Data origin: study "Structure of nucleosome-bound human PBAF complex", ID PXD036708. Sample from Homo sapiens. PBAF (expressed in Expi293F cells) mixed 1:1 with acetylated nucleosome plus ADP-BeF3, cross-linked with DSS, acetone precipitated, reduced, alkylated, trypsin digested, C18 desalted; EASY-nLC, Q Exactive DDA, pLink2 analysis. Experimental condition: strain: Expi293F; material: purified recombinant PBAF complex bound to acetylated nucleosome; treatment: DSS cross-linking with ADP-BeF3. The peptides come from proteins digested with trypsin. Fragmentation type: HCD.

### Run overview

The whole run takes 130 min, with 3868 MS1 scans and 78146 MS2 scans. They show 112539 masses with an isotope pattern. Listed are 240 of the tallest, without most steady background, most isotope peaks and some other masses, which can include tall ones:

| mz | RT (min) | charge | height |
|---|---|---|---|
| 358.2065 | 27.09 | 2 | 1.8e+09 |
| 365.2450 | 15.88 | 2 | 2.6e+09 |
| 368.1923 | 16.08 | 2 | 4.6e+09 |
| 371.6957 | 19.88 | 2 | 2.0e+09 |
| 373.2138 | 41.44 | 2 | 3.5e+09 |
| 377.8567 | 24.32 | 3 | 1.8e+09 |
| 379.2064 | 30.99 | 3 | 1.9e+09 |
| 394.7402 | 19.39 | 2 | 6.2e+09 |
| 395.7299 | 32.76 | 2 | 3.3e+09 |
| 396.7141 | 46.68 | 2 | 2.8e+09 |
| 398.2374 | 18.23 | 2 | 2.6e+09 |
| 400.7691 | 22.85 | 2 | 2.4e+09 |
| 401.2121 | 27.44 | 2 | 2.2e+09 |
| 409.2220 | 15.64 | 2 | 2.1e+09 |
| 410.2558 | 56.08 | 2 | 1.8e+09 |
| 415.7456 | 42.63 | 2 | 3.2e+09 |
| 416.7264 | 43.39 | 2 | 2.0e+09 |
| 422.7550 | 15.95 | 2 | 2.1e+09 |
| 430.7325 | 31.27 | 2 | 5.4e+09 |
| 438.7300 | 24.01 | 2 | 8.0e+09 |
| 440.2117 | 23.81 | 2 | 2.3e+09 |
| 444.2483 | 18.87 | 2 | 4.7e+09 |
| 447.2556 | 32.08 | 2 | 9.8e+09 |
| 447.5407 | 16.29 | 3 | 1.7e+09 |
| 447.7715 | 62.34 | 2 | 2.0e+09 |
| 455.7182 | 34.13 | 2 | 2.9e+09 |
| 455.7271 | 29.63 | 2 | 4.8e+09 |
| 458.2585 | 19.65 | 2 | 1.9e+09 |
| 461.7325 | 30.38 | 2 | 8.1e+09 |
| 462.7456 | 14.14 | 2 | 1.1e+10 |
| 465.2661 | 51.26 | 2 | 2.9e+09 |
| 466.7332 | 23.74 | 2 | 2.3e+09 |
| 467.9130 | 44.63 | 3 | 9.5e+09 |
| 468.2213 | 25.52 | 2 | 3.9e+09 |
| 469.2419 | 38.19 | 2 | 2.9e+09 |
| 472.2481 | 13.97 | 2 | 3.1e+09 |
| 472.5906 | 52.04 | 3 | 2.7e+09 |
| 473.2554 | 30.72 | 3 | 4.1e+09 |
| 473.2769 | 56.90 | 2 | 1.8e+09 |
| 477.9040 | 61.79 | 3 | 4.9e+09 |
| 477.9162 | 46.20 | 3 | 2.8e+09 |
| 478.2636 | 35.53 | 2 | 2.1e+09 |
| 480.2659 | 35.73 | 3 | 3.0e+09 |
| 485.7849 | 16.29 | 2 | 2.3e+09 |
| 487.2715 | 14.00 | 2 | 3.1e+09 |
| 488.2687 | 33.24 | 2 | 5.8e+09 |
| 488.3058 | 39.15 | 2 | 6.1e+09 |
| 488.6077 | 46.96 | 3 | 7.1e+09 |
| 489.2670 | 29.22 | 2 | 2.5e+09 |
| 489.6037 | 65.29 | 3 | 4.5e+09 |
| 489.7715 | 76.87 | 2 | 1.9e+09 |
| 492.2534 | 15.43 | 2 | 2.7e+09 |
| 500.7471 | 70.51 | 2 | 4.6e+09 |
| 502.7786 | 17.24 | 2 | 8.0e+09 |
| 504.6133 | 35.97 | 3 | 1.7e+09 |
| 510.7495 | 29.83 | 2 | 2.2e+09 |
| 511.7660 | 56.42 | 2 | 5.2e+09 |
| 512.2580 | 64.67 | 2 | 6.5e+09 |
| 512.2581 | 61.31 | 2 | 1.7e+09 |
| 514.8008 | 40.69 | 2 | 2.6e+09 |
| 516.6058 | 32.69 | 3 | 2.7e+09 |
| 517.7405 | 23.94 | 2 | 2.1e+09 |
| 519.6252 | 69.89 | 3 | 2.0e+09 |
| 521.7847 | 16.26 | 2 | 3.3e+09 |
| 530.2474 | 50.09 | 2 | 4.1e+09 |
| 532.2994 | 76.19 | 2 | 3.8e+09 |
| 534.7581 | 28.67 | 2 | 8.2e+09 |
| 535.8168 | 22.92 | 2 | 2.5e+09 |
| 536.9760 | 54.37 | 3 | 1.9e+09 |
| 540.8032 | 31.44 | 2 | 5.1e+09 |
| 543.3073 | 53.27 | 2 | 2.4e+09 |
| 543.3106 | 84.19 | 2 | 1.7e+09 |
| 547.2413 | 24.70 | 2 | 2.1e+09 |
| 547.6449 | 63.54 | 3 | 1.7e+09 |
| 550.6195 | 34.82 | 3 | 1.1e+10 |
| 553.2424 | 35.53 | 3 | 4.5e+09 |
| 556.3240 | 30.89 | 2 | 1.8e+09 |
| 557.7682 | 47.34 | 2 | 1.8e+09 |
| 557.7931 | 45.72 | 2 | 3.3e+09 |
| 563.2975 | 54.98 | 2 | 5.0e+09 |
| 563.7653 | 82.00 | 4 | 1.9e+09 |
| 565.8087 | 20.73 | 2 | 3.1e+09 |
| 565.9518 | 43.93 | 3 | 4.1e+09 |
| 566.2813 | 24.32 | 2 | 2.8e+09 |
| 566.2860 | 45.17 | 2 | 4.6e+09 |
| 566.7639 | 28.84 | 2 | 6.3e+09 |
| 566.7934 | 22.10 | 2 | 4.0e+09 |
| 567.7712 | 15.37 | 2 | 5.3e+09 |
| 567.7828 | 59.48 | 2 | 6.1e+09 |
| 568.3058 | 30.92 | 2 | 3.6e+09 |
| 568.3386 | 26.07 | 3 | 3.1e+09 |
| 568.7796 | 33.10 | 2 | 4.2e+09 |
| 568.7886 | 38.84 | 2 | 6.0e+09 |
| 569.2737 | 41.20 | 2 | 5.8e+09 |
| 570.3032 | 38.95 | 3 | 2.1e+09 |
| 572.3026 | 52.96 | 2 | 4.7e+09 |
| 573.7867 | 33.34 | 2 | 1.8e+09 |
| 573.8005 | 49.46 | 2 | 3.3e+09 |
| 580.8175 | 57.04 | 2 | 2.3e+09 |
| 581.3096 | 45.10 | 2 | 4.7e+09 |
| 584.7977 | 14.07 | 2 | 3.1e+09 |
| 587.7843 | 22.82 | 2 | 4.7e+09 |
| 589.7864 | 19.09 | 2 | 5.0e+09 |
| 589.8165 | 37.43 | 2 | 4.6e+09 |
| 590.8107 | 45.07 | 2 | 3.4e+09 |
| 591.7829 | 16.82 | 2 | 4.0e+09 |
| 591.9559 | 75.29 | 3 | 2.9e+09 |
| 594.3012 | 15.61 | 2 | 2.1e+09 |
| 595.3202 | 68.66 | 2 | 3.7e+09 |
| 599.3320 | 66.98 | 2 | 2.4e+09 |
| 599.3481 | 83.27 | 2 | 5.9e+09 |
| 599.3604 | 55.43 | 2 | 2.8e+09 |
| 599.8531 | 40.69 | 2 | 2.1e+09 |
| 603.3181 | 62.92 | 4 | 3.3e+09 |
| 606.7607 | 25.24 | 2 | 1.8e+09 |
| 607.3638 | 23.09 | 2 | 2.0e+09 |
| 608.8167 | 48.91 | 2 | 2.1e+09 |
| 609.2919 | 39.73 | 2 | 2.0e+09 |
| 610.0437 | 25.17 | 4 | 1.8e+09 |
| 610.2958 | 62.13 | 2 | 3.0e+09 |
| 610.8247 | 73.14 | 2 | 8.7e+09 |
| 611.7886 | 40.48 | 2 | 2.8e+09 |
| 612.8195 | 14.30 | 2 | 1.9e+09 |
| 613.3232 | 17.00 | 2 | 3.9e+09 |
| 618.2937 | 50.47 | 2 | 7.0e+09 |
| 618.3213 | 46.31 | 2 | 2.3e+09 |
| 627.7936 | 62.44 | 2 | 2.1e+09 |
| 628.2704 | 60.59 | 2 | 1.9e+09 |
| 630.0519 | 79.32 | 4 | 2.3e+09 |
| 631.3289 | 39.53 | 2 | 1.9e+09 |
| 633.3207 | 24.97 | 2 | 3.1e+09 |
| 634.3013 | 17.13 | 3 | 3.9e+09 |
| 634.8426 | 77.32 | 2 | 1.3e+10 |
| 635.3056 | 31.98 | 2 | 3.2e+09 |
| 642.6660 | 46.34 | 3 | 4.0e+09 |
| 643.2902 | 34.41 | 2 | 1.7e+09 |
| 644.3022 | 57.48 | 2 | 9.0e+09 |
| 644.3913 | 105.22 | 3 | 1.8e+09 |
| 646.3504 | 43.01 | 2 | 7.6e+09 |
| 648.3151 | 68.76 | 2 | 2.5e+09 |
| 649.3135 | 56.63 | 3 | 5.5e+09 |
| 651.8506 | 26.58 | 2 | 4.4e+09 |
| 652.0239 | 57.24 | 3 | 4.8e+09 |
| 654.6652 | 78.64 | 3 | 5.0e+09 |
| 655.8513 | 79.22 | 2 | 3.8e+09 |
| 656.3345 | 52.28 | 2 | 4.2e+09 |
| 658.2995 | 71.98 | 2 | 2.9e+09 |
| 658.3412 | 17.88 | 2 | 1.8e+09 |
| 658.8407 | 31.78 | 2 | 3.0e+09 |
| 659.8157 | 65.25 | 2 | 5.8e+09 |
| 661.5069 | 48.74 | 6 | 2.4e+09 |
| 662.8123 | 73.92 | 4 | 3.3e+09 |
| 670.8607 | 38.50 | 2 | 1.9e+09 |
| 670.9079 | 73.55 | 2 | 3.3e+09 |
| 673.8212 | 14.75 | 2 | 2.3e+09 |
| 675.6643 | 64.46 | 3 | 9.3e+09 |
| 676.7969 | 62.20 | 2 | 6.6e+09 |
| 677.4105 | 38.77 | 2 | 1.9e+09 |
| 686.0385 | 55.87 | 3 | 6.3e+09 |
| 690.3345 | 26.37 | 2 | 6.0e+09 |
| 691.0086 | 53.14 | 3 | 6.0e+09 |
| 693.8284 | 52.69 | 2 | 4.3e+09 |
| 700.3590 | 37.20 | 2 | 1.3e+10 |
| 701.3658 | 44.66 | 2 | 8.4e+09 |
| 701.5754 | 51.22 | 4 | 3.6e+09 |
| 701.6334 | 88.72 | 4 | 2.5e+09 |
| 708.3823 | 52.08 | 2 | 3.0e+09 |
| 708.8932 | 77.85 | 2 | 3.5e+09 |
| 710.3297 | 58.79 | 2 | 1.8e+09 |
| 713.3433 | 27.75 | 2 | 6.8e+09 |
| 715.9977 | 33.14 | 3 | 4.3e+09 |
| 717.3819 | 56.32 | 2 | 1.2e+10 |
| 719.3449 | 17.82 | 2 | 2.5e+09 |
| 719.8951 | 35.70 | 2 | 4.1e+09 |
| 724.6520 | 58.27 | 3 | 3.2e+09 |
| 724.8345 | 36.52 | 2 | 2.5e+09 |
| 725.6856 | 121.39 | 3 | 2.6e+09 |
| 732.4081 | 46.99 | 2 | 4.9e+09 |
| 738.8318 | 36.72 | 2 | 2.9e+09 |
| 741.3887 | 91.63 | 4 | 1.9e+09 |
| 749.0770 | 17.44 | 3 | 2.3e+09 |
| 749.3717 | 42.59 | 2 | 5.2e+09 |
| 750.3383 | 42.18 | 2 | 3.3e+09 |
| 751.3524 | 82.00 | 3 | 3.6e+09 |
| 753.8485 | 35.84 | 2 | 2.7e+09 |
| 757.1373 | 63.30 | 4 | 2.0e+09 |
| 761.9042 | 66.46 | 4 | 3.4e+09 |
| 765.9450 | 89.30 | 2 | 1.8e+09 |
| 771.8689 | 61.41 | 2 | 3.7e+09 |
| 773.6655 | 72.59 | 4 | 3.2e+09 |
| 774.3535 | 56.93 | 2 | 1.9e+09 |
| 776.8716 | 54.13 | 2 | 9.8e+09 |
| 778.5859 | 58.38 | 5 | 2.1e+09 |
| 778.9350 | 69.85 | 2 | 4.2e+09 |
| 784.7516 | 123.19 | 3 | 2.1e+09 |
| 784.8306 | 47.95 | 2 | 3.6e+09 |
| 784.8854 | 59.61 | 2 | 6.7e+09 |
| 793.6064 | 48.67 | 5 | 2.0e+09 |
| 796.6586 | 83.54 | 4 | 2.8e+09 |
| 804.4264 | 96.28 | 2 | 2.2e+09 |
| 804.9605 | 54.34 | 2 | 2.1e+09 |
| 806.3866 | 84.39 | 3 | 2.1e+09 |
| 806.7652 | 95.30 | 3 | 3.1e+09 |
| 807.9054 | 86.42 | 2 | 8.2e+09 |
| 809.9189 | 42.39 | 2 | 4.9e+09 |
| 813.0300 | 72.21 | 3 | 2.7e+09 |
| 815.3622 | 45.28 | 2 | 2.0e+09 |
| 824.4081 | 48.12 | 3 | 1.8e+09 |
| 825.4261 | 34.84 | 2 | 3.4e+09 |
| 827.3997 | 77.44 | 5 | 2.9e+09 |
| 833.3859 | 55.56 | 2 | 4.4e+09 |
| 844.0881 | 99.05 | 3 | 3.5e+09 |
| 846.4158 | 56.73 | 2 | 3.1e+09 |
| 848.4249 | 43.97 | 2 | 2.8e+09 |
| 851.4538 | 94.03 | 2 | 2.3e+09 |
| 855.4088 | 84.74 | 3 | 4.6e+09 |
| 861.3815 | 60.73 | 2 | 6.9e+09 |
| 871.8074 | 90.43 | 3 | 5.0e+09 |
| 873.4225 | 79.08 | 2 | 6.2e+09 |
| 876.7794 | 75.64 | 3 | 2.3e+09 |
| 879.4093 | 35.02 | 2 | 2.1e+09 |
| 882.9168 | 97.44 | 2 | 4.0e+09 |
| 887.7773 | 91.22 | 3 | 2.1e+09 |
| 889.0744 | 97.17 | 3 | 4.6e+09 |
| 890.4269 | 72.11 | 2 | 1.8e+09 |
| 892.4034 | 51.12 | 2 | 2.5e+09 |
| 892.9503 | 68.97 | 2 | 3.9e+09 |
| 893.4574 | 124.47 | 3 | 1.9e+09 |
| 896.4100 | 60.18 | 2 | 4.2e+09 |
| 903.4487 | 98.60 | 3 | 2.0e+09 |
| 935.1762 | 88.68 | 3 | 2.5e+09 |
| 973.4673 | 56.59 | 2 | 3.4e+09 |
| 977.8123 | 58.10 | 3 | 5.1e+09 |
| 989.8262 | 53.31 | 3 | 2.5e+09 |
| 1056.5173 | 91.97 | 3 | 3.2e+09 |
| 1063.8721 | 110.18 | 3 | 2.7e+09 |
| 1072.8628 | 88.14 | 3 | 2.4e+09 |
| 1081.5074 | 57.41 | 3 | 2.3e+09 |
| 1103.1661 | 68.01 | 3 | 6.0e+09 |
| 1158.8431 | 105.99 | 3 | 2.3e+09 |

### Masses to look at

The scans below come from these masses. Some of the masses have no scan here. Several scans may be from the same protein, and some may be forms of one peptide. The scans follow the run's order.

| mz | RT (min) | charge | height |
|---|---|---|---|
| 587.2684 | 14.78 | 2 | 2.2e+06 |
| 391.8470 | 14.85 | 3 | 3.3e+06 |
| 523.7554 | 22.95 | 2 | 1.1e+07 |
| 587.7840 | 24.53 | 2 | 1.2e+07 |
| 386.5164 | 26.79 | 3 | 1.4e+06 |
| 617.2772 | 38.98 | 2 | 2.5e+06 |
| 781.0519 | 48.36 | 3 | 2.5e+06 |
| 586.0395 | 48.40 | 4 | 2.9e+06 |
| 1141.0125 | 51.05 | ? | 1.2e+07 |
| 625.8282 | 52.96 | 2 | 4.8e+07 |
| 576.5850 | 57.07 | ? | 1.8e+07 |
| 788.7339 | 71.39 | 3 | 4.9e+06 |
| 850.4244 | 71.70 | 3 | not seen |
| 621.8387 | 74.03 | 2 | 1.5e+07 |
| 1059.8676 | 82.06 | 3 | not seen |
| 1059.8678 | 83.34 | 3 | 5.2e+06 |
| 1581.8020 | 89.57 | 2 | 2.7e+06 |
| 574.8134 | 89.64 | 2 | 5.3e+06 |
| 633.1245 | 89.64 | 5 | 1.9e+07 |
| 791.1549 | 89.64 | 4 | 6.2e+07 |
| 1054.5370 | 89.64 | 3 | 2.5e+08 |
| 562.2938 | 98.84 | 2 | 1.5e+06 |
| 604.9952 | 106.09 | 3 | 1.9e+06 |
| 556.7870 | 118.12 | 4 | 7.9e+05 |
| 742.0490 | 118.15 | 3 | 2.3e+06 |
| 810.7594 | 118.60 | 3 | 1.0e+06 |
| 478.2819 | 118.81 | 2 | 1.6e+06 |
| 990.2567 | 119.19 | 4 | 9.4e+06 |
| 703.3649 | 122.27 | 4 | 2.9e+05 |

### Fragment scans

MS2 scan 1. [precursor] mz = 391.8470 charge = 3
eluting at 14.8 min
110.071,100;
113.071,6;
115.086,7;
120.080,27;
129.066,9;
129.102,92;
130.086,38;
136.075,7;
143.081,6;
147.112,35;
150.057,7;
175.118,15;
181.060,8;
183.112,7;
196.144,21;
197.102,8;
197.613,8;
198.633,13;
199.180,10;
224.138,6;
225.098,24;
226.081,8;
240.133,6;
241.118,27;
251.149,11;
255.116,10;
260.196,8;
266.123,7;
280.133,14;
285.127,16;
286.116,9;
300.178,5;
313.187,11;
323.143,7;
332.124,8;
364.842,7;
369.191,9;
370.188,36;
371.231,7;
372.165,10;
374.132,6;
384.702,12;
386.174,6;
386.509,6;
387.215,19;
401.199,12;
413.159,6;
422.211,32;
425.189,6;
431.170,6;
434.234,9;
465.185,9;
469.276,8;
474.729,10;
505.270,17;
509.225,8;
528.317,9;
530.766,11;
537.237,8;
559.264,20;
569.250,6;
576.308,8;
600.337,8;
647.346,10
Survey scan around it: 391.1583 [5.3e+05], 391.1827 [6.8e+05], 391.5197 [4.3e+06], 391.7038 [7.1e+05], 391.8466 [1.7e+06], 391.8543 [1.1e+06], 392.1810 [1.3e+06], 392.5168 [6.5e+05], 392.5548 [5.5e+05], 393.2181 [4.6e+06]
Best candidate: [Gln->pyro-Glu]-QNFHM[Oxidation]EQLK
Probability correct: 95%
Fragment annotation:
110.071  imm(H)
129.102  y1-H2O
130.086  y1-NH3
147.112  y1
120.080  imm(F)
401.199  y6++
474.729  y7++
600.337  y5-CH4SO
226.081  b2
260.196  y2
371.231  y3-NH3
386.509  parent-NH3+++ isotope
386.174  parent-NH3+++

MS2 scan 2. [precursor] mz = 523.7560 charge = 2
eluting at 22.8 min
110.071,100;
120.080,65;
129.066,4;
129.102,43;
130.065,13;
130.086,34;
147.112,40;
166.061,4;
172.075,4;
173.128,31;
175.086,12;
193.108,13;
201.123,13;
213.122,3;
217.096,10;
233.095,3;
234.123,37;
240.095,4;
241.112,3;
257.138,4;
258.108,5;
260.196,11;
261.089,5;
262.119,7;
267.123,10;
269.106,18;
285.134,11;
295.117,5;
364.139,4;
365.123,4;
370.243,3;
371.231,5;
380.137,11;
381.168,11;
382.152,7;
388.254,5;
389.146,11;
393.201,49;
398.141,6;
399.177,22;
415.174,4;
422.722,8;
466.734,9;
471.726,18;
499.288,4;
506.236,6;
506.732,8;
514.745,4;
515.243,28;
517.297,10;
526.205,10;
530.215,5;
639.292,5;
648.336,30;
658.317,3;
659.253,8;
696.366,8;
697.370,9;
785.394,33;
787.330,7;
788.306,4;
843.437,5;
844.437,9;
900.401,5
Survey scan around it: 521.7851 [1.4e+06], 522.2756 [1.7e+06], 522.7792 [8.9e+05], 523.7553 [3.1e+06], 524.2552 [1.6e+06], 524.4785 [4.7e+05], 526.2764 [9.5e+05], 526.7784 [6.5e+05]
Best candidate: NFHMEQLK
Probability correct: 99%
Fragment annotation:
110.071  imm(H)
120.080  imm(F)
393.201  y6++
129.102  y1-H2O
147.112  y1
234.123  a2
130.086  y1-NH3
785.394  y6
648.336  y5
515.243  parent-NH3++
399.177  b3
269.106  int(HM)
381.168  b3-H2O
260.196  y2
285.134  int(FH)
389.146  int(MEQ)
517.297  y4
526.205  int(HMEQ)
466.734  y7++
659.253  b5
382.152  b3-NH3
262.119  b2
371.231  y3-NH3
900.401  b7
261.089  int(ME)
258.108  int(EQ)
530.215  b4
388.254  y3
499.288  y4-H2O
257.138  int(FH-CO)
240.095  int(EQ-H2O)
370.243  y3-H2O
233.095  int(ME-CO)
241.112  int(HM-CO)

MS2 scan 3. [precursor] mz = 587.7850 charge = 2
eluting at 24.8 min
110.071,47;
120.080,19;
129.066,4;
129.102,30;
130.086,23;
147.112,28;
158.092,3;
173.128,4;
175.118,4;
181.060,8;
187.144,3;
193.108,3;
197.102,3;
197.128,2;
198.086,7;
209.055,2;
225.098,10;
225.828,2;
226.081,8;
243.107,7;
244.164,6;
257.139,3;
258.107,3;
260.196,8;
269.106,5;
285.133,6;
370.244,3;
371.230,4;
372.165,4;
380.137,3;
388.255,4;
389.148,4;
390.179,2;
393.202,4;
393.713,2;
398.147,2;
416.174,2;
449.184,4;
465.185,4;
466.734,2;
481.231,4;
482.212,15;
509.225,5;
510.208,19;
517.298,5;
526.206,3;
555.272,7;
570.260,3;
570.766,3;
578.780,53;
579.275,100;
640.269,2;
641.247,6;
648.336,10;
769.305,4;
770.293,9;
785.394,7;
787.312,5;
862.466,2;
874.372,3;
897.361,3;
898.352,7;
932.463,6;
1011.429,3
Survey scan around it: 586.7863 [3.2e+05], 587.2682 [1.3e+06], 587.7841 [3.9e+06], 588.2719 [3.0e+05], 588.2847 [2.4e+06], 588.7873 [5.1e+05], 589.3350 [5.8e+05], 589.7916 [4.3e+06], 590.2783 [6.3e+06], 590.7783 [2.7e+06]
Against scan 2, this peptide measures about 128.06 Da heavier. The peaks in common include scan 2's y1, y2, y3, y4, y5, y6, y6++ and y7++. Moved by the same mass: scan 2's b2 to 390.179 (b3 here), b5 to 787.312 (b6 here).
Best candidate: QNFHMEQLK
Probability correct: 99%
Fragment annotation:
579.275  parent-NH3++
578.780  parent-H2O++
110.071  imm(H)
129.102  y1-H2O
147.112  y1
130.086  y1-NH3
120.080  imm(F)
510.208  b4-NH3
648.336  y5
225.098  b2-H2O
770.293  b6-NH3
226.081  b2-NH3
260.196  y2
785.394  y6
243.107  b2
898.352  b7-NH3
285.133  int(FH)
641.247  b5-NH3
932.463  y7
269.106  int(HM)
509.225  b4-H2O
787.312  b6
517.298  y4
393.202  y6++
449.184  b7-H2O++
389.148  int(MEQ)
372.165  b3-H2O
371.230  y3-NH3
388.255  y3
769.305  b6-H2O
897.361  b7-H2O
257.139  int(FH-CO)
380.137  int(HME-H2O)
1011.429  b8-NH3
258.107  int(EQ)
370.244  y3-H2O
526.206  int(HMEQ)
416.174  int(FHM)
390.179  b3
640.269  b5-H2O
466.734  y7++
398.147  int(HME)

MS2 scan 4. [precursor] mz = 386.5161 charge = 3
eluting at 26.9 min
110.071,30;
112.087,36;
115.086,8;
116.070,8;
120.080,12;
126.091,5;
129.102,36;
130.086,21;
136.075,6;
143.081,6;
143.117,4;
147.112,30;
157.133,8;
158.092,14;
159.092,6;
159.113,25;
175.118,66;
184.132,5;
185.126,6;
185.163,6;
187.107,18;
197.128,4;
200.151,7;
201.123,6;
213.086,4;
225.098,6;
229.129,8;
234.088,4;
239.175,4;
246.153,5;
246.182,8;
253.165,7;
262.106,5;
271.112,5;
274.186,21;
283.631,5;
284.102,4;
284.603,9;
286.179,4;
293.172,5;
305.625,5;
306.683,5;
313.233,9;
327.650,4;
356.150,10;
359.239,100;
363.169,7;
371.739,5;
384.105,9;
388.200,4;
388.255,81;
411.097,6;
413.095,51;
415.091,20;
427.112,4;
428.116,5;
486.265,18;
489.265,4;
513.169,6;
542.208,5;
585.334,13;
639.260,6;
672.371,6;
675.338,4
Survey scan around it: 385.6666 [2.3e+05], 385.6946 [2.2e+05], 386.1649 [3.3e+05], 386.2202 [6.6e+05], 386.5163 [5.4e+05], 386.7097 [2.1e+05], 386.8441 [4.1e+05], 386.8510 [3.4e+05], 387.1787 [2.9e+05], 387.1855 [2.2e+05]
Best candidate: [Gln->pyro-Glu]-QNFHMEQLK
Probability correct: 55%
Fragment annotation:
388.255  y3
129.102  y1-H2O
110.071  imm(H)
147.112  y1
130.086  y1-NH3
120.080  imm(F)

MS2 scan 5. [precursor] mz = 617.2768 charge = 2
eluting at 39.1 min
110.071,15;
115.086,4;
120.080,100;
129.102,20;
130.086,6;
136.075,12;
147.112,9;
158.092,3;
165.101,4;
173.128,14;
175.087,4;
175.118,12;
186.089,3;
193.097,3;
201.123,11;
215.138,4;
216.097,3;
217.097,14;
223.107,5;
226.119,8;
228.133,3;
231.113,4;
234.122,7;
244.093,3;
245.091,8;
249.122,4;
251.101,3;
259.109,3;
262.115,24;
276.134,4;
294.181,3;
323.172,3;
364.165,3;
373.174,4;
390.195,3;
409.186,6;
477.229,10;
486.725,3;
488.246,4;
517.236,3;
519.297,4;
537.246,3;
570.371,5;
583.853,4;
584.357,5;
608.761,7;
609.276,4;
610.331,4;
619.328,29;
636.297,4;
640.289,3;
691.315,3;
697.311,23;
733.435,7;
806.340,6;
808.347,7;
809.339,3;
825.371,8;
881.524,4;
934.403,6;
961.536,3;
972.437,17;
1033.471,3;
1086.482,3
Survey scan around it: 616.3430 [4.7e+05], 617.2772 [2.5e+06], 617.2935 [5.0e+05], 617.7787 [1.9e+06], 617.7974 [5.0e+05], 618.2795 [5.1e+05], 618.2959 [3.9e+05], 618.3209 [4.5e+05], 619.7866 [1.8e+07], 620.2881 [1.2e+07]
Best candidate: FNFQGYSQDK
Probability correct: 99%
Fragment annotation:
120.080  imm(F)
262.115  b2
697.311  y6
129.102  y1-H2O
136.075  imm(Y)
477.229  y4
147.112  y1
825.371  y7
245.091  b2-NH3
234.122  a2
808.347  y7-NH3
608.761  parent-NH3++
130.086  y1-NH3
409.186  b3
223.107  int(YS-CO)
276.134  int(FQ)
373.174  y3-NH3
158.092  int(QG-CO)
186.089  int(QG)
486.725  y8++
640.289  y5
251.101  int(YS)
216.097  int(SQ)
390.195  y3
1086.482  y9
244.093  int(QD)
537.246  b4

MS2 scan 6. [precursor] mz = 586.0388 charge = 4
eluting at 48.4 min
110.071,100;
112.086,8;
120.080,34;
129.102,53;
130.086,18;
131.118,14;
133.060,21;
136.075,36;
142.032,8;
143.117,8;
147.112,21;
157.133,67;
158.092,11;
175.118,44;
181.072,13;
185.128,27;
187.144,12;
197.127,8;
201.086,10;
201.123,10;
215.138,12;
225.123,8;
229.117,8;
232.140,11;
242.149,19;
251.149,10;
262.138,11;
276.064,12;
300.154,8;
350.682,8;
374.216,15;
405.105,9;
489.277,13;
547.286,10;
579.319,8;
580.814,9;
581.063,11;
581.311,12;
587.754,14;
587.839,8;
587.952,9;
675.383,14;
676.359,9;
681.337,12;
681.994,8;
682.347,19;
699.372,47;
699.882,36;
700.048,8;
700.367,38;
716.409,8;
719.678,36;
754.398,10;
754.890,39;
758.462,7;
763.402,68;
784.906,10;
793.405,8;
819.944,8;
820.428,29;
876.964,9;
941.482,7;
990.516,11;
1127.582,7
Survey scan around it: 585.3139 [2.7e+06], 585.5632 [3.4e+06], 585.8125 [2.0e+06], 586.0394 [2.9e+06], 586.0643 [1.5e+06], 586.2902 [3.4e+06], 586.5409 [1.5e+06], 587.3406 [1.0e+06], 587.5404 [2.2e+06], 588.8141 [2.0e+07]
Best candidate: ALDC[Carbamidomethyl]ELAEAQLHTTAIDKEGR
Probability correct: 99%
Fragment annotation:
110.071  imm(H)
157.133  a2
699.372  y6-H2O
175.118  y1
700.367  y6-NH3
719.678  y19+++
820.428  y15++
185.128  b2
242.149  int(QL)
489.277  y4
681.337  y18+++
276.064  int(DC[Carbamidomethyl])
158.092  y1-NH3
990.516  y9
232.140  y2
784.906  y14++
251.149  int(LH)
201.123  int(LD-CO)
547.286  y15+++
201.086  int(AE)
676.359  y12-NH3++
405.105  int(DC[Carbamidomethyl]E)
876.964  y16++
112.086  imm(R-NH3)
350.682  y6-NH3++
300.154  b3
229.117  int(LD)
1127.582  y10
941.482  y17++

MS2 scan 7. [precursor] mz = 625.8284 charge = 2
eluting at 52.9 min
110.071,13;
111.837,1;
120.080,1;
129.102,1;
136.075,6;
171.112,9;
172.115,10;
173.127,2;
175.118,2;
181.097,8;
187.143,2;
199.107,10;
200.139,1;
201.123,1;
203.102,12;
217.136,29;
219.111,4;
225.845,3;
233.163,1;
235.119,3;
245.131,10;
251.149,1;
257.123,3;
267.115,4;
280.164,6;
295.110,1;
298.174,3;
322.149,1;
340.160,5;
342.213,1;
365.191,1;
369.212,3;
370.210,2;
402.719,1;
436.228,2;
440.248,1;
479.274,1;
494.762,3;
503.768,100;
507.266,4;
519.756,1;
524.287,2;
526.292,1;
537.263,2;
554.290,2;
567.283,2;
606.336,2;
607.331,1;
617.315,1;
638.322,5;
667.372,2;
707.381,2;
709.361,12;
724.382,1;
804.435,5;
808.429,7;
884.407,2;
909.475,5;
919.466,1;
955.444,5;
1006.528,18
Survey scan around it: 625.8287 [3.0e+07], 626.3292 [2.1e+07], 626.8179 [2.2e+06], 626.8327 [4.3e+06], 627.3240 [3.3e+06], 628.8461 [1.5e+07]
Best candidate: MIPTVAANIHPS
Probability correct: 99%
Fragment annotation:
503.768  y10++
217.136  a2
1006.528  y10
110.071  imm(H)
203.102  y2
709.361  y7
199.107  int(PT)
245.131  b2
171.112  int(VA)
181.097  int(PT-H2O)
808.429  y8
280.164  int(PTV-H2O)
909.475  y9
340.160  y3
638.322  y6
298.174  int(PTV)
494.762  y10-H2O++
235.119  int(HP)
257.123  int(AAN)
369.212  int(PTVA)
567.283  y5
554.290  int(PTVAAN)
436.228  int(ANIH)
173.127  int(TV-CO)
370.210  int(AANI)
524.287  b5-H2O
617.315  parent-NH3++
365.191  int(NIH)
322.149  y3-H2O
201.123  int(TV)
440.248  int(PTVAA)
251.149  int(IH)

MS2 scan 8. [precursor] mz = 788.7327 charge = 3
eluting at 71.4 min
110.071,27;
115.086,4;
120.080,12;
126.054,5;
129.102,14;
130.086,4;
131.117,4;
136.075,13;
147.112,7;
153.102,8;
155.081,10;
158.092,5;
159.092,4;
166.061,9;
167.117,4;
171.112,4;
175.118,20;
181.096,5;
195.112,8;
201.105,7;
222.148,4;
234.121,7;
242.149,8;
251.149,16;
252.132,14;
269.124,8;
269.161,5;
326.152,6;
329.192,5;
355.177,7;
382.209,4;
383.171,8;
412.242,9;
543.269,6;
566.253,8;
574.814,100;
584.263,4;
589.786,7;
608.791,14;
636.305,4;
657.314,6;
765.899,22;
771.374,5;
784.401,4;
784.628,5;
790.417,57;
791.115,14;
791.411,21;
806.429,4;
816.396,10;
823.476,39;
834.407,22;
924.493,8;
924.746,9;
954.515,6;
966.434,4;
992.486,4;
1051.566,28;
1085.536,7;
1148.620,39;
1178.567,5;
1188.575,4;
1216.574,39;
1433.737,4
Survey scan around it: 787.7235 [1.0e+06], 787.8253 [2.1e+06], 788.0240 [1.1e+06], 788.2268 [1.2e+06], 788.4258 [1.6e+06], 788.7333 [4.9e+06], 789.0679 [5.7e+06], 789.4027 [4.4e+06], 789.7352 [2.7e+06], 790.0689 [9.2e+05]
Best candidate: IHPSGSGPTPPGMPPMPGNILGPR
Probability correct: 90%
Fragment annotation:
574.814  y11++
823.476  y8
1216.574  b13
1148.620  y11
1051.566  y10
110.071  imm(H)
834.407  b9
765.899  y15++
175.118  y1
251.149  b2
608.791  b13++
252.132  int(PPG)
155.081  int(GP)
816.396  b9-H2O
412.242  y8++
195.112  int(PP)
383.171  int(PPGM)
269.124  int(PGN)
1085.536  b12
326.152  int(MPP)
954.515  y9
657.314  b14++
543.269  b12++
329.192  y3
158.092  y1-NH3
171.112  int(LG)
1433.737  y14
636.305  b7
167.117  int(PP-CO)
382.209  int(PGNI)
1188.575  a13

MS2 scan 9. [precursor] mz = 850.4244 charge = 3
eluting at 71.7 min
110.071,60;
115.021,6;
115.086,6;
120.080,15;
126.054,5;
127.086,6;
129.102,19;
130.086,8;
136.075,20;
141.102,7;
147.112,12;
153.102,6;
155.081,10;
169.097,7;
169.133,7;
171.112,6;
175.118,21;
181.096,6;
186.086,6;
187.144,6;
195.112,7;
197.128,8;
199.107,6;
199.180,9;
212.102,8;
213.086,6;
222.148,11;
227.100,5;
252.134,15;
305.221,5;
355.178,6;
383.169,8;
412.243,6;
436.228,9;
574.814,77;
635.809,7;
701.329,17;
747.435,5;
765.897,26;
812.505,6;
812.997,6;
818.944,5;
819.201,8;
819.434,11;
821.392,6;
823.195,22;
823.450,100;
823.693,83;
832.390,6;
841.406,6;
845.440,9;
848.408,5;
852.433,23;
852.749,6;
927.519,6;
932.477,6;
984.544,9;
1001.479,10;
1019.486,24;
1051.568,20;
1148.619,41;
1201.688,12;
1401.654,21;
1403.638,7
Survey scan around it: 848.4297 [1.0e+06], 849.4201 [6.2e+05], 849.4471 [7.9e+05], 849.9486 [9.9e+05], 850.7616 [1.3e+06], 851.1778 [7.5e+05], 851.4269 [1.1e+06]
Compared with scan 8, this peptide measures about 185.08 Da heavier. The peaks in common include that scan's y1, y8++, y10, y11, y11++ and y15++. Moved by the same mass, divided by the ion's charge: that scan's b2 to 436.228 (b4 here), b7 to 821.392 (b9 here), b9 to 1019.486 (b11 here), b12++ to 635.809 (b14++ here), b13 to 1401.654 (b15 here).
Best candidate: ANIHPSGSGPTPPGMPPMPGNILGPR
Probability correct: 90%
Fragment annotation:
574.814  y11++
110.071  imm(H)
1148.619  y11
765.897  y15++
1019.486  b11
1401.654  b15
175.118  y1
1051.568  y10
701.329  b15++
252.134  int(PPG)
1001.479  b11-H2O
436.228  b4
635.809  b14++
186.086  b2
412.243  y8++
821.392  b9

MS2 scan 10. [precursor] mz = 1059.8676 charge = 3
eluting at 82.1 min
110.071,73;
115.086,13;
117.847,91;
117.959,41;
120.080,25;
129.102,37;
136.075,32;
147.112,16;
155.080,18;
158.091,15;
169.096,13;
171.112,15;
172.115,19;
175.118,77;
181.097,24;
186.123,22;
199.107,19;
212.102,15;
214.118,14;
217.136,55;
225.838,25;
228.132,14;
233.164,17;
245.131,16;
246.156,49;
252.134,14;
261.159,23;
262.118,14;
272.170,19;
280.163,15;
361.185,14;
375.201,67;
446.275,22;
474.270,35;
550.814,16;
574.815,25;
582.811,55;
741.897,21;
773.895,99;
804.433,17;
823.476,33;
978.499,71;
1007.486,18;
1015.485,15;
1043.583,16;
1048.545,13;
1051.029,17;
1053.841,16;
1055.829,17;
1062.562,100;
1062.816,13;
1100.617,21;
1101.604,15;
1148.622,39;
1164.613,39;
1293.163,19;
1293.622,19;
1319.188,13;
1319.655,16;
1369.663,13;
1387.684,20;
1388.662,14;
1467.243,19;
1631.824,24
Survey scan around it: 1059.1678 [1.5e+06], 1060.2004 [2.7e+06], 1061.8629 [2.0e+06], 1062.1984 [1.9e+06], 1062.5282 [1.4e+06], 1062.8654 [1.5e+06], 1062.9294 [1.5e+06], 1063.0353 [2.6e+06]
Best candidate: MIPTVAANIHPSGSGPTPPGMPPM[Oxidation]PGNILGPR
Probability correct: 40%
Other possibilities: MIPTVAANIHPSGSGPTPPGM[Oxidation]PPMPGNILGPR (confidence 20%)
The site of the modification is ambiguous.
Fragment annotation under the best match:
773.895  y15++
175.118  y1
110.071  imm(H)
978.499  y30+++
217.136  a2
582.811  y11++
1164.613  y11
823.476  y8
1631.824  b17
741.897  y15-CH4SO++
1100.617  y11-CH4SO
1467.243  y30++
272.170  y2
1007.486  b21++
245.131  b2
550.814  y11-CH4SO++
158.091  y1-NH3
252.134  int(PPG)

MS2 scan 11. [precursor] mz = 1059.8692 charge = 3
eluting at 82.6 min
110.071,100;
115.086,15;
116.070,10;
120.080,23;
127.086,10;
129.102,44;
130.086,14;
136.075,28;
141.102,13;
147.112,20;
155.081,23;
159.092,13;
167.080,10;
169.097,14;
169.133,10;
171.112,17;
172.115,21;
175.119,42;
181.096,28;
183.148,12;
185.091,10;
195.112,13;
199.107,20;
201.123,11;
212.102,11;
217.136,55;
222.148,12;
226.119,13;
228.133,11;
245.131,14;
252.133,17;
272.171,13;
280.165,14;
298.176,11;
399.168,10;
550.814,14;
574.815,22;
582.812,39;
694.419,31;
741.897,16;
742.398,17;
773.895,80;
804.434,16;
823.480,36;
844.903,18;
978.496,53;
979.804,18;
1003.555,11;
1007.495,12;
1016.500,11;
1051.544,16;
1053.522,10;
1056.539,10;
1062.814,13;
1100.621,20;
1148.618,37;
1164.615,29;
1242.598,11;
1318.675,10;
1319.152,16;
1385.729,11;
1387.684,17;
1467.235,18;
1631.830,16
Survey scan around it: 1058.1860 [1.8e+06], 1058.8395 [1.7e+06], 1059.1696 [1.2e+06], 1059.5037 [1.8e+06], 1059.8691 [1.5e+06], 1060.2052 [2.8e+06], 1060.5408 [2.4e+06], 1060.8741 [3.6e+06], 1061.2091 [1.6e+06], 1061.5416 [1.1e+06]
Best candidate: MIPTVAANIHPSGSGPTPPGMPPM[Oxidation]PGNILGPR
Probability correct: 45%
Other possibilities: MIPTVAANIHPSGSGPTPPGM[Oxidation]PPMPGNILGPR (confidence 15%)
The site of the modification is ambiguous.
Fragment annotation under the best match:
110.071  imm(H)
773.895  y15++
217.136  a2
978.496  y30+++
175.119  y1
582.812  y11++
823.480  y8
1164.615  y11
1100.621  y11-CH4SO
1467.235  y30++
742.398  y15-CH4SO++ isotope
252.133  int(PPG)
741.897  y15-CH4SO++
1631.830  b17
280.165  int(PTV-H2O)
245.131  b2
550.814  y11-CH4SO++
272.171  y2
1007.495  b21++
1385.729  y14-CH4SO
298.176  int(PTV)
399.168  int(PM[Oxidation]PG)

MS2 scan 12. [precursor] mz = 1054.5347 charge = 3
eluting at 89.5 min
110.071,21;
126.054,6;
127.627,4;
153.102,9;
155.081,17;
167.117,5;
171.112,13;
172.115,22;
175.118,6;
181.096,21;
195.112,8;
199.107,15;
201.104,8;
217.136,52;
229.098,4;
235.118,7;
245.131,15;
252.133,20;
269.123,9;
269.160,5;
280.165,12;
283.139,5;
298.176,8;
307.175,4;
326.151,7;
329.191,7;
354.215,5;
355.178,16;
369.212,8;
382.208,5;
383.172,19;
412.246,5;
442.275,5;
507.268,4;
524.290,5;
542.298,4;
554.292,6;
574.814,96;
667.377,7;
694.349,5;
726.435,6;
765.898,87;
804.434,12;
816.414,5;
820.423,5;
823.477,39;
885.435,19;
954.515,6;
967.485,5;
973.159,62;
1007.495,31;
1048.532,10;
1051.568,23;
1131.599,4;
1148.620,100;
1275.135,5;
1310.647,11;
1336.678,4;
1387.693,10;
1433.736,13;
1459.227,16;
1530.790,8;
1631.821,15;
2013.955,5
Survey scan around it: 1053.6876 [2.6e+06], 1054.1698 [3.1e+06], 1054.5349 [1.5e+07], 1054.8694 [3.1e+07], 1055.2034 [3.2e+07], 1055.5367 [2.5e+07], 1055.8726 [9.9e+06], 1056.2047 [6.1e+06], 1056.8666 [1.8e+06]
Against scan 9, the neutral mass is about 612.33 Da heavier. Recurring here: scan 9's y1, y8++, y10, y11 and y11++. Moved by the same mass, divided by the ion's charge: that scan's b11 to 1631.821 (b17 here), b15 to 2013.955 (b21 here), b15++ to 1007.495 (b21++ here).
Best candidate: MIPTVAANIHPSGSGPTPPGMPPMPGNILGPR
Probability correct: 90%
Fragment annotation:
1148.620  y11
574.814  y11++
765.898  b16++
973.159  y30+++
217.136  a2
823.477  y8
1007.495  b21++
1051.568  y10
110.071  imm(H)
181.096  int(PT-H2O)
252.133  int(PPG)
383.172  int(PPGM)
155.081  int(GP)
1459.227  y30++
245.131  b2
199.107  int(PT)
1631.821  b17
171.112  int(VA)
280.165  int(PTV-H2O)
1310.647  y27++
1048.532  parent-H2O+++
269.123  int(PGN)
298.176  int(PTV)
195.112  int(PP)
201.104  int(MP-CO)
369.212  int(PTVA)
326.151  int(MPP)
235.118  int(HP)
329.191  y3
554.292  int(PTVAAN)
175.118  y1
954.515  y9
382.208  int(PGNI)
524.290  b5-H2O
2013.955  b21
442.275  y4
816.414  b17++
412.246  y8++
1275.135  y26++
167.117  int(PP-CO)
542.298  b5
1131.599  y11-NH3
1336.678  y13
229.098  int(MP)

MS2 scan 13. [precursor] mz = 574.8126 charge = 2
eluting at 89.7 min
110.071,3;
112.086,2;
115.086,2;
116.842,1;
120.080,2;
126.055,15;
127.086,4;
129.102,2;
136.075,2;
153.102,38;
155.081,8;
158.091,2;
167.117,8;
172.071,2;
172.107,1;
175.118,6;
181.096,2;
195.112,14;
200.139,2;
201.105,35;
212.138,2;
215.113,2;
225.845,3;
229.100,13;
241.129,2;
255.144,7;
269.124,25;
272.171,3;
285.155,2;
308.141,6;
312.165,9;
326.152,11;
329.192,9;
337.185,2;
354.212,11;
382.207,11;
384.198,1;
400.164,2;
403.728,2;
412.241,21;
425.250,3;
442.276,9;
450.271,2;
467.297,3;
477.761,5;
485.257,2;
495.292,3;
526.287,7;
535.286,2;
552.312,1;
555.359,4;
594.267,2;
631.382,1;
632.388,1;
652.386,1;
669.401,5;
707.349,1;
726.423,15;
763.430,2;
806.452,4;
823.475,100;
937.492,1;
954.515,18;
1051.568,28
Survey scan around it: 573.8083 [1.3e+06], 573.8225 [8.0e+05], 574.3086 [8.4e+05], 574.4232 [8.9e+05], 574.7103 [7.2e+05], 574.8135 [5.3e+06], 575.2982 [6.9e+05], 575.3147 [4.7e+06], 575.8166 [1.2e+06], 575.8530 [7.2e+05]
Against scan 8, this peptide measures about 1215.57 Da lighter. Shared peaks include scan 8's y1, y3, y8, y8++, y9 and y10.
Best candidate: PPMPGNILGPR
Probability correct: 99%
Fragment annotation:
823.475  y8
201.105  int(PM-CO)
1051.568  y10
269.124  int(PGN)
412.241  y8++
954.515  y9
726.423  y7
195.112  b2
229.100  int(PM)
326.152  b3
382.207  int(PGNI)
442.276  y4
329.192  y3
312.165  y3-NH3
155.081  int(PG)
167.117  a2
255.144  y2-NH3
526.287  y10++
175.118  y1
308.141  b3-H2O
477.761  y9++
669.401  y6
806.452  y8-NH3
127.086  int(PG-CO)
555.359  y5
425.250  y4-NH3
272.171  y2
495.292  int(PGNIL)
158.091  y1-NH3
112.086  imm(R-NH3)
285.155  int(GNI)
403.728  y8-NH3++
594.267  b6
400.164  int(MPGN)
172.071  int(GN)
552.312  int(PGNILG)
707.349  b7
937.492  y9-NH3

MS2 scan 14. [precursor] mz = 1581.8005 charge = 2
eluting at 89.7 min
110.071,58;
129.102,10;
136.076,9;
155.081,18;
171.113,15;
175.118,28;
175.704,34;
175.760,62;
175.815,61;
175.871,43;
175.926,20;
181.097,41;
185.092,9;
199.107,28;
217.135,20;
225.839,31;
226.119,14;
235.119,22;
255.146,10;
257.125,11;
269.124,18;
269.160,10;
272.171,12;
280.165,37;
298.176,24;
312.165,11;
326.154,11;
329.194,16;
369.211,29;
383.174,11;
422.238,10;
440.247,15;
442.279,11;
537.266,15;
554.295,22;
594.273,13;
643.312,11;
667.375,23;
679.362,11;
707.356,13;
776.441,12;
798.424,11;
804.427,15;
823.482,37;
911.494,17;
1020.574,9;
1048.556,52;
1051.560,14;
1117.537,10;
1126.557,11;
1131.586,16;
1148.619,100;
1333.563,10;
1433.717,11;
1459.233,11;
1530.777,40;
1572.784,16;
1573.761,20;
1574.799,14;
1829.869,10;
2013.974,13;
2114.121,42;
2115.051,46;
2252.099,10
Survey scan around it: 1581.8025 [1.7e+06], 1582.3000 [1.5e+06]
Best candidate: MIPTVAANIHPSGSGPTPPGMPPMPGNILGPR picked at isotope +1
Probability correct: 90%
Fragment annotation:
1148.619  y11
110.071  imm(H)
1048.556  b10
1530.777  b16
280.165  int(PTV-H2O)
823.482  y8
369.211  int(PTVA)
175.118  y1
298.176  int(PTV)
554.295  int(PTVAAN)
217.135  a2
269.124  int(PGN)
911.494  b9
1131.586  y11-NH3
329.194  y3
1572.784  parent-NH3++
440.247  int(PTVAA)
1051.560  y10
2013.974  b21
272.171  y2
383.174  int(PPGM)
257.125  int(AAN)
442.279  y4
1433.717  b15
312.165  y3-NH3
1459.233  y30++
798.424  b8
326.154  int(MPP)
255.146  y2-NH3
1117.537  y23-NH3++

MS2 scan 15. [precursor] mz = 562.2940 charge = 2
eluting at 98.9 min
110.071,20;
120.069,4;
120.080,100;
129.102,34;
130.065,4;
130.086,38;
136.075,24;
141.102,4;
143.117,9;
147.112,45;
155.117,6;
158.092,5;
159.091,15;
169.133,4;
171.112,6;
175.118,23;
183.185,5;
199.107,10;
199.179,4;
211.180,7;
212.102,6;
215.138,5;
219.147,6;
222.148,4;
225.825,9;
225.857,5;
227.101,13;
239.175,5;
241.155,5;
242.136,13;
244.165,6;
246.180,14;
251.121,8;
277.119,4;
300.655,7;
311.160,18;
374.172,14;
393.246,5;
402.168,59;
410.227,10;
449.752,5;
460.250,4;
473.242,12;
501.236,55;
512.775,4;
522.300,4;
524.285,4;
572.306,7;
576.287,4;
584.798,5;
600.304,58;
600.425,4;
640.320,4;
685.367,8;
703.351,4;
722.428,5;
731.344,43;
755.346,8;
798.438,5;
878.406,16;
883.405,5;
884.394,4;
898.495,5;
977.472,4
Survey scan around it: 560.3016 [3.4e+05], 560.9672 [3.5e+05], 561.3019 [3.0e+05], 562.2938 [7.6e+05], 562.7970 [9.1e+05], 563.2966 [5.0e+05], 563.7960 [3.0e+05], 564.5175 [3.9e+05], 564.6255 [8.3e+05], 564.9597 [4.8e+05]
Best candidate: none found

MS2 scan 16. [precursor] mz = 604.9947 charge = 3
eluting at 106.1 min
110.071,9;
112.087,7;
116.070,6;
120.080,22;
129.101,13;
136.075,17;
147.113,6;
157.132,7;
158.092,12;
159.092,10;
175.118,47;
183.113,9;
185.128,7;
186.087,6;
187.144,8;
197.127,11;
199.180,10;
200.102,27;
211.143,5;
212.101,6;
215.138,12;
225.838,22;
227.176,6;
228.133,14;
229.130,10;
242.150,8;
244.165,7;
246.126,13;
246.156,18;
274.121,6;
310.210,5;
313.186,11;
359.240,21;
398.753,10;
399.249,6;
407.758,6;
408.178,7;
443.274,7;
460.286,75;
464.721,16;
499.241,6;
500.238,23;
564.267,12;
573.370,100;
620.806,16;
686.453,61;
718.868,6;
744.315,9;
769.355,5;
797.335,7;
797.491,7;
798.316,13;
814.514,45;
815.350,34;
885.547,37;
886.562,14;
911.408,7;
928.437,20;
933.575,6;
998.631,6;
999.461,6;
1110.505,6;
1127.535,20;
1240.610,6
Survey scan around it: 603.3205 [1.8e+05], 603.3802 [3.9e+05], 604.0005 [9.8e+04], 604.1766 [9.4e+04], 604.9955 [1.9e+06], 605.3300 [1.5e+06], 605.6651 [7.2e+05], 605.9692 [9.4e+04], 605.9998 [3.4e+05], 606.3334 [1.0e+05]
Best candidate: INSENADALAQLLTLAR
Probability correct: 99%
Fragment annotation:
573.370  y5
460.286  y4
686.453  y6
175.118  y1
814.514  y7
885.547  y8
815.350  b8
200.102  int(AQ)
359.240  y3
928.437  b9
1127.535  b11
246.156  y2
228.133  b2
798.316  b8-NH3
158.092  y1-NH3
215.138  int(LT)
197.127  int(LT-H2O)
313.186  int(LAQ)
229.130  y2-NH3
199.180  int(LL-CO)
398.753  y7-H2O++
744.315  b7
187.144  int(LT-CO)
242.150  int(QL)
157.132  int(AL-CO)
443.274  y8++
185.128  int(AL)
911.408  b9-NH3
797.491  y7-NH3
797.335  b8-H2O
112.087  imm(R-NH3)
1110.505  b11-NH3
407.758  y7++
998.631  y9
999.461  b10
227.176  int(LL)
186.087  int(NA)
399.249  y7-NH3++
1240.610  b12

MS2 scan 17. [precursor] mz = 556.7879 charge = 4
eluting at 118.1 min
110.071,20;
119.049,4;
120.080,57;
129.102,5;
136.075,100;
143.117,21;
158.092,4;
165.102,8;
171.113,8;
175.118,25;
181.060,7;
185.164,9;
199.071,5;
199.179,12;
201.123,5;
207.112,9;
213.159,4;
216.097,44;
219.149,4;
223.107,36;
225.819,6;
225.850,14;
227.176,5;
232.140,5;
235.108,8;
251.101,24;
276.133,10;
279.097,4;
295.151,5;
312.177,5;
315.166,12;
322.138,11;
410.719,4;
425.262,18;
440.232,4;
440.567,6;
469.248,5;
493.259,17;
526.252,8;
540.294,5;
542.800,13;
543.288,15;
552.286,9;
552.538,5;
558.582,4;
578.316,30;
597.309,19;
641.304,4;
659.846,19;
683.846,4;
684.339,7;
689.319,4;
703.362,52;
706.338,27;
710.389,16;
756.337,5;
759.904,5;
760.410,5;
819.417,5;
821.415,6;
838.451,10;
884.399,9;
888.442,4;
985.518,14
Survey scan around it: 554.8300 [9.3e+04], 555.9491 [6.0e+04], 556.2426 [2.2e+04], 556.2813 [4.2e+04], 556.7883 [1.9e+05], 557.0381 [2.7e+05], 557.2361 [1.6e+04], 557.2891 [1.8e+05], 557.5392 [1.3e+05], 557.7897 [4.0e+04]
Best candidate: SQVLDYLSYAVFQLGDLHR
Probability correct: 99%
Fragment annotation:
136.075  imm(Y)
120.080  imm(F)
703.362  y12++
216.097  b2
223.107  int(SY-CO)
578.316  y10++
706.338  b6
175.118  y1
251.101  int(SY)
143.117  int(AV-CO)
110.071  imm(H)
659.846  y11++
597.309  y5
425.262  y3
493.259  y8++
710.389  y6
985.518  y8
542.800  y9++
315.166  b3
322.138  int(SYA)
276.133  int(FQ)
838.451  y7
207.112  int(YA-CO)
185.164  int(VL-CO)
552.286  parent-H2O++++
235.108  int(YA)
526.252  b5-NH3
171.113  int(AV)
440.567  y11+++ isotope
821.415  y7-NH3
552.538  parent-NH3++++
819.417  b7
760.410  y13++ isotope
469.248  y12+++
201.123  int(LS)
759.904  y13++
199.071  b2-NH3
295.151  y2-NH3
540.294  y4
312.177  y2
279.097  int(DY)
888.442  b8-H2O
410.719  y7-H2O++
689.319  b6-NH3
440.232  y11+++
158.092  y1-NH3
213.159  int(VL)

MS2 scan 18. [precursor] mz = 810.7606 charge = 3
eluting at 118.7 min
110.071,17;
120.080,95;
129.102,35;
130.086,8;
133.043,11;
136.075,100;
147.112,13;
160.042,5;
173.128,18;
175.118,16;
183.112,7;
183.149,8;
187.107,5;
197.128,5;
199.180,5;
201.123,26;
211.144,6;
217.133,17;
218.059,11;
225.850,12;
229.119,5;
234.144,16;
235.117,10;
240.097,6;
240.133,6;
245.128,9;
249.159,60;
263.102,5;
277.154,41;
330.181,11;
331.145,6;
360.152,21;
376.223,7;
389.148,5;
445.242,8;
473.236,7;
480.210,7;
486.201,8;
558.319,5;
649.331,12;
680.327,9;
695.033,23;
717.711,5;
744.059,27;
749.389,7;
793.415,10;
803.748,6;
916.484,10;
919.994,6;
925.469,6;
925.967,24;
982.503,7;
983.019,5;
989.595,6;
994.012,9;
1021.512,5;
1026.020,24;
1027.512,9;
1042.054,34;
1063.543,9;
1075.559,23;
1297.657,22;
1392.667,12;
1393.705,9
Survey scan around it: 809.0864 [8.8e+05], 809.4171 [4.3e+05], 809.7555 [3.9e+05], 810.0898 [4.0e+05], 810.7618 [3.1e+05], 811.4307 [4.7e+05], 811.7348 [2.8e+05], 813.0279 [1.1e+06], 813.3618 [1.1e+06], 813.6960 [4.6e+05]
Best candidate: LSFPFDLLSLPHFSGEQIVQR
Probability correct: 90%
Fragment annotation:
120.080  imm(F)
1042.054  y18++
744.059  y19+++
201.123  b2
695.033  y18+++
1297.657  y11
360.152  int(PFD)
173.128  a2
110.071  imm(H)
175.118  y1
649.331  y11++
330.181  b3-H2O
916.484  y8
1393.705  y12-NH3
1063.543  y9
445.242  b4
183.112  b2-H2O
473.236  int(PFDL)
749.389  y13++
919.994  y16++

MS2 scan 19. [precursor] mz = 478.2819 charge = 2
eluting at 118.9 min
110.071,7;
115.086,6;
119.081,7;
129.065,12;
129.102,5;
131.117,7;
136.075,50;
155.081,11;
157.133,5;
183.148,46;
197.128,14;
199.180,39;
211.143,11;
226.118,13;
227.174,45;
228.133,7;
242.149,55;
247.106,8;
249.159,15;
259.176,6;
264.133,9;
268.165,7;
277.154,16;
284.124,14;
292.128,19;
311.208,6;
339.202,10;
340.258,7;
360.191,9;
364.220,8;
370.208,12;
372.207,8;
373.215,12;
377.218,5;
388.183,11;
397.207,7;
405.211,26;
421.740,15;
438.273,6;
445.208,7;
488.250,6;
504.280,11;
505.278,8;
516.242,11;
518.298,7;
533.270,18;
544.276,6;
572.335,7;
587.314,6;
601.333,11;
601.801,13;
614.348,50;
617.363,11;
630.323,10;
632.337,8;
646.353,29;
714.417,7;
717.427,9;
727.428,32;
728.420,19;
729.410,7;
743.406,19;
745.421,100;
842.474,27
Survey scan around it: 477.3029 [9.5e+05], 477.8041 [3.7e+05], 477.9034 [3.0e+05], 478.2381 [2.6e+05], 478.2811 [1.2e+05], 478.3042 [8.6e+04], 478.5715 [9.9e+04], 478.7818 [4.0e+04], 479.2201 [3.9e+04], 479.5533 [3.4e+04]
Best candidate: not identified

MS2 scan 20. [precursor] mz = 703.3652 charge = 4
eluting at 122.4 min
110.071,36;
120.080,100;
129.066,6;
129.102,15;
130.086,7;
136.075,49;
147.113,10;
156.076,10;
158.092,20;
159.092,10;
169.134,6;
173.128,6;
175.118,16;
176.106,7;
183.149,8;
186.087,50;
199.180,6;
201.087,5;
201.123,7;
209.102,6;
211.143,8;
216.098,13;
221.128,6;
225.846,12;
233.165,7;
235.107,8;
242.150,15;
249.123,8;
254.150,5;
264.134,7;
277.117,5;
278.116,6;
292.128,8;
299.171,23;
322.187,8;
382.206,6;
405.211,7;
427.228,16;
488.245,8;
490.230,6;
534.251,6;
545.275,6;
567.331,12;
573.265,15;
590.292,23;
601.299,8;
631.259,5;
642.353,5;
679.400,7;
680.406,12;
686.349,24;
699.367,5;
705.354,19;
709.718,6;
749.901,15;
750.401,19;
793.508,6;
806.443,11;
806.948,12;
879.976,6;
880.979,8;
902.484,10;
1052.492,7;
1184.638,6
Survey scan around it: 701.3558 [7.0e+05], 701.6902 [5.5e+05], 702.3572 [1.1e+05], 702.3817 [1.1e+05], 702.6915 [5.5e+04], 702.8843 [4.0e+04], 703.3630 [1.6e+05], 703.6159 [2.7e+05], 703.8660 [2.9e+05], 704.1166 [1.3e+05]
Best candidate: FTEGVLYNQFLSQVDFELLLAHAR
Probability correct: 90%
Fragment annotation:
120.080  imm(F)
136.075  imm(Y)
110.071  imm(H)
158.092  y1-NH3
750.401  y13++ isotope
175.118  y1
749.901  y13++
806.948  y14++ isotope
567.331  y5
806.443  y14++
322.187  int(LAH)
249.123  b2
1052.492  b9
879.976  y15++
490.230  int(QVDF)
793.508  y7
1184.638  y10
221.128  a2
534.251  b5
642.353  y11++

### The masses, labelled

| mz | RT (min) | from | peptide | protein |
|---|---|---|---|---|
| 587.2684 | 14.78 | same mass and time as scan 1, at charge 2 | [Gln->pyro-Glu]-QNFHM[Oxidation]EQLK | SMARCC1 |
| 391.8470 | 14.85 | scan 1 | [Gln->pyro-Glu]-QNFHM[Oxidation]EQLK | SMARCC1 |
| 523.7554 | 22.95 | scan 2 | NFHMEQLK | SMARCC1 |
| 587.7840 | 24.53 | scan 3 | QNFHMEQLK | SMARCC1 |
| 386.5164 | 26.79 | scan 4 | [Gln->pyro-Glu]-QNFHMEQLK (uncertain) | SMARCC1, if the peptide is right |
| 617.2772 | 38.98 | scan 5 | FNFQGYSQDK | UBR1 |
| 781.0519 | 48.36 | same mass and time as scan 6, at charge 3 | ALDC[Carbamidomethyl]ELAEAQLHTTAIDKEGR | UBR1 |
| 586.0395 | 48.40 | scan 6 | ALDC[Carbamidomethyl]ELAEAQLHTTAIDKEGR | UBR1 |
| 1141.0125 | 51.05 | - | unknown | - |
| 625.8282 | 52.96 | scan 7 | MIPTVAANIHPS | SMARCC1 |
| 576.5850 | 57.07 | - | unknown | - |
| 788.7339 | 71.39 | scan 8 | IHPSGSGPTPPGMPPMPGNILGPR | SMARCC1 |
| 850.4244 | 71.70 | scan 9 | ANIHPSGSGPTPPGMPPMPGNILGPR | SMARCC1 |
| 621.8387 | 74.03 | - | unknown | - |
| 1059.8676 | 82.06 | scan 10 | MIPTVAANIHPSGSGPTPPGMPPM[Oxidation]PGNILGPR (only a guess) | SMARCC1, if the peptide is right |
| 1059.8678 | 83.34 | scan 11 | MIPTVAANIHPSGSGPTPPGMPPM[Oxidation]PGNILGPR (only a guess) | SMARCC1, if the peptide is right |
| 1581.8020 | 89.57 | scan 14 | MIPTVAANIHPSGSGPTPPGMPPMPGNILGPR picked at isotope +1 | SMARCC1 |
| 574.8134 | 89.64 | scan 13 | PPMPGNILGPR | SMARCC1 |
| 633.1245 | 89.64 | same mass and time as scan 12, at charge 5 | MIPTVAANIHPSGSGPTPPGMPPMPGNILGPR | SMARCC1 |
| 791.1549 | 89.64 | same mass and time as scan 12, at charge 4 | MIPTVAANIHPSGSGPTPPGMPPMPGNILGPR | SMARCC1 |
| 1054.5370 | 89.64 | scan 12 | MIPTVAANIHPSGSGPTPPGMPPMPGNILGPR | SMARCC1 |
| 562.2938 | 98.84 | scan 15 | unknown | - |
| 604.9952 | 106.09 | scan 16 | INSENADALAQLLTLAR | UBR1 |
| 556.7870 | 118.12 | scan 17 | SQVLDYLSYAVFQLGDLHR | P4HA2 |
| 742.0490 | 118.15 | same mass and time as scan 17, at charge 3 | SQVLDYLSYAVFQLGDLHR | P4HA2 |
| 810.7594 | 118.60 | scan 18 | LSFPFDLLSLPHFSGEQIVQR | MTBP |
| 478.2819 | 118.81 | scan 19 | unknown | - |
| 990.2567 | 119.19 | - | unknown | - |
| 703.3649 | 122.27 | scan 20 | FTEGVLYNQFLSQVDFELLLAHAR | GTF2H4 |

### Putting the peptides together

- Scans 1, 2, 3, 7, 8, 9, 12, 13 and 14: 7 peptides of SWI/SNF complex subunit SMARCC1 (SMARCC1, Q92922). These scans cover residues 940-948 and 1033-1064 of its 1105 residues. Scans 4, 10 and 11 may belong here too.
- Scans 5, 6 and 16: 3 peptides of E3 ubiquitin-protein ligase UBR1 (UBR1, Q8IWV7). These scans cover residues 248-268, 459-468 and 1218-1234 of its 1749 residues.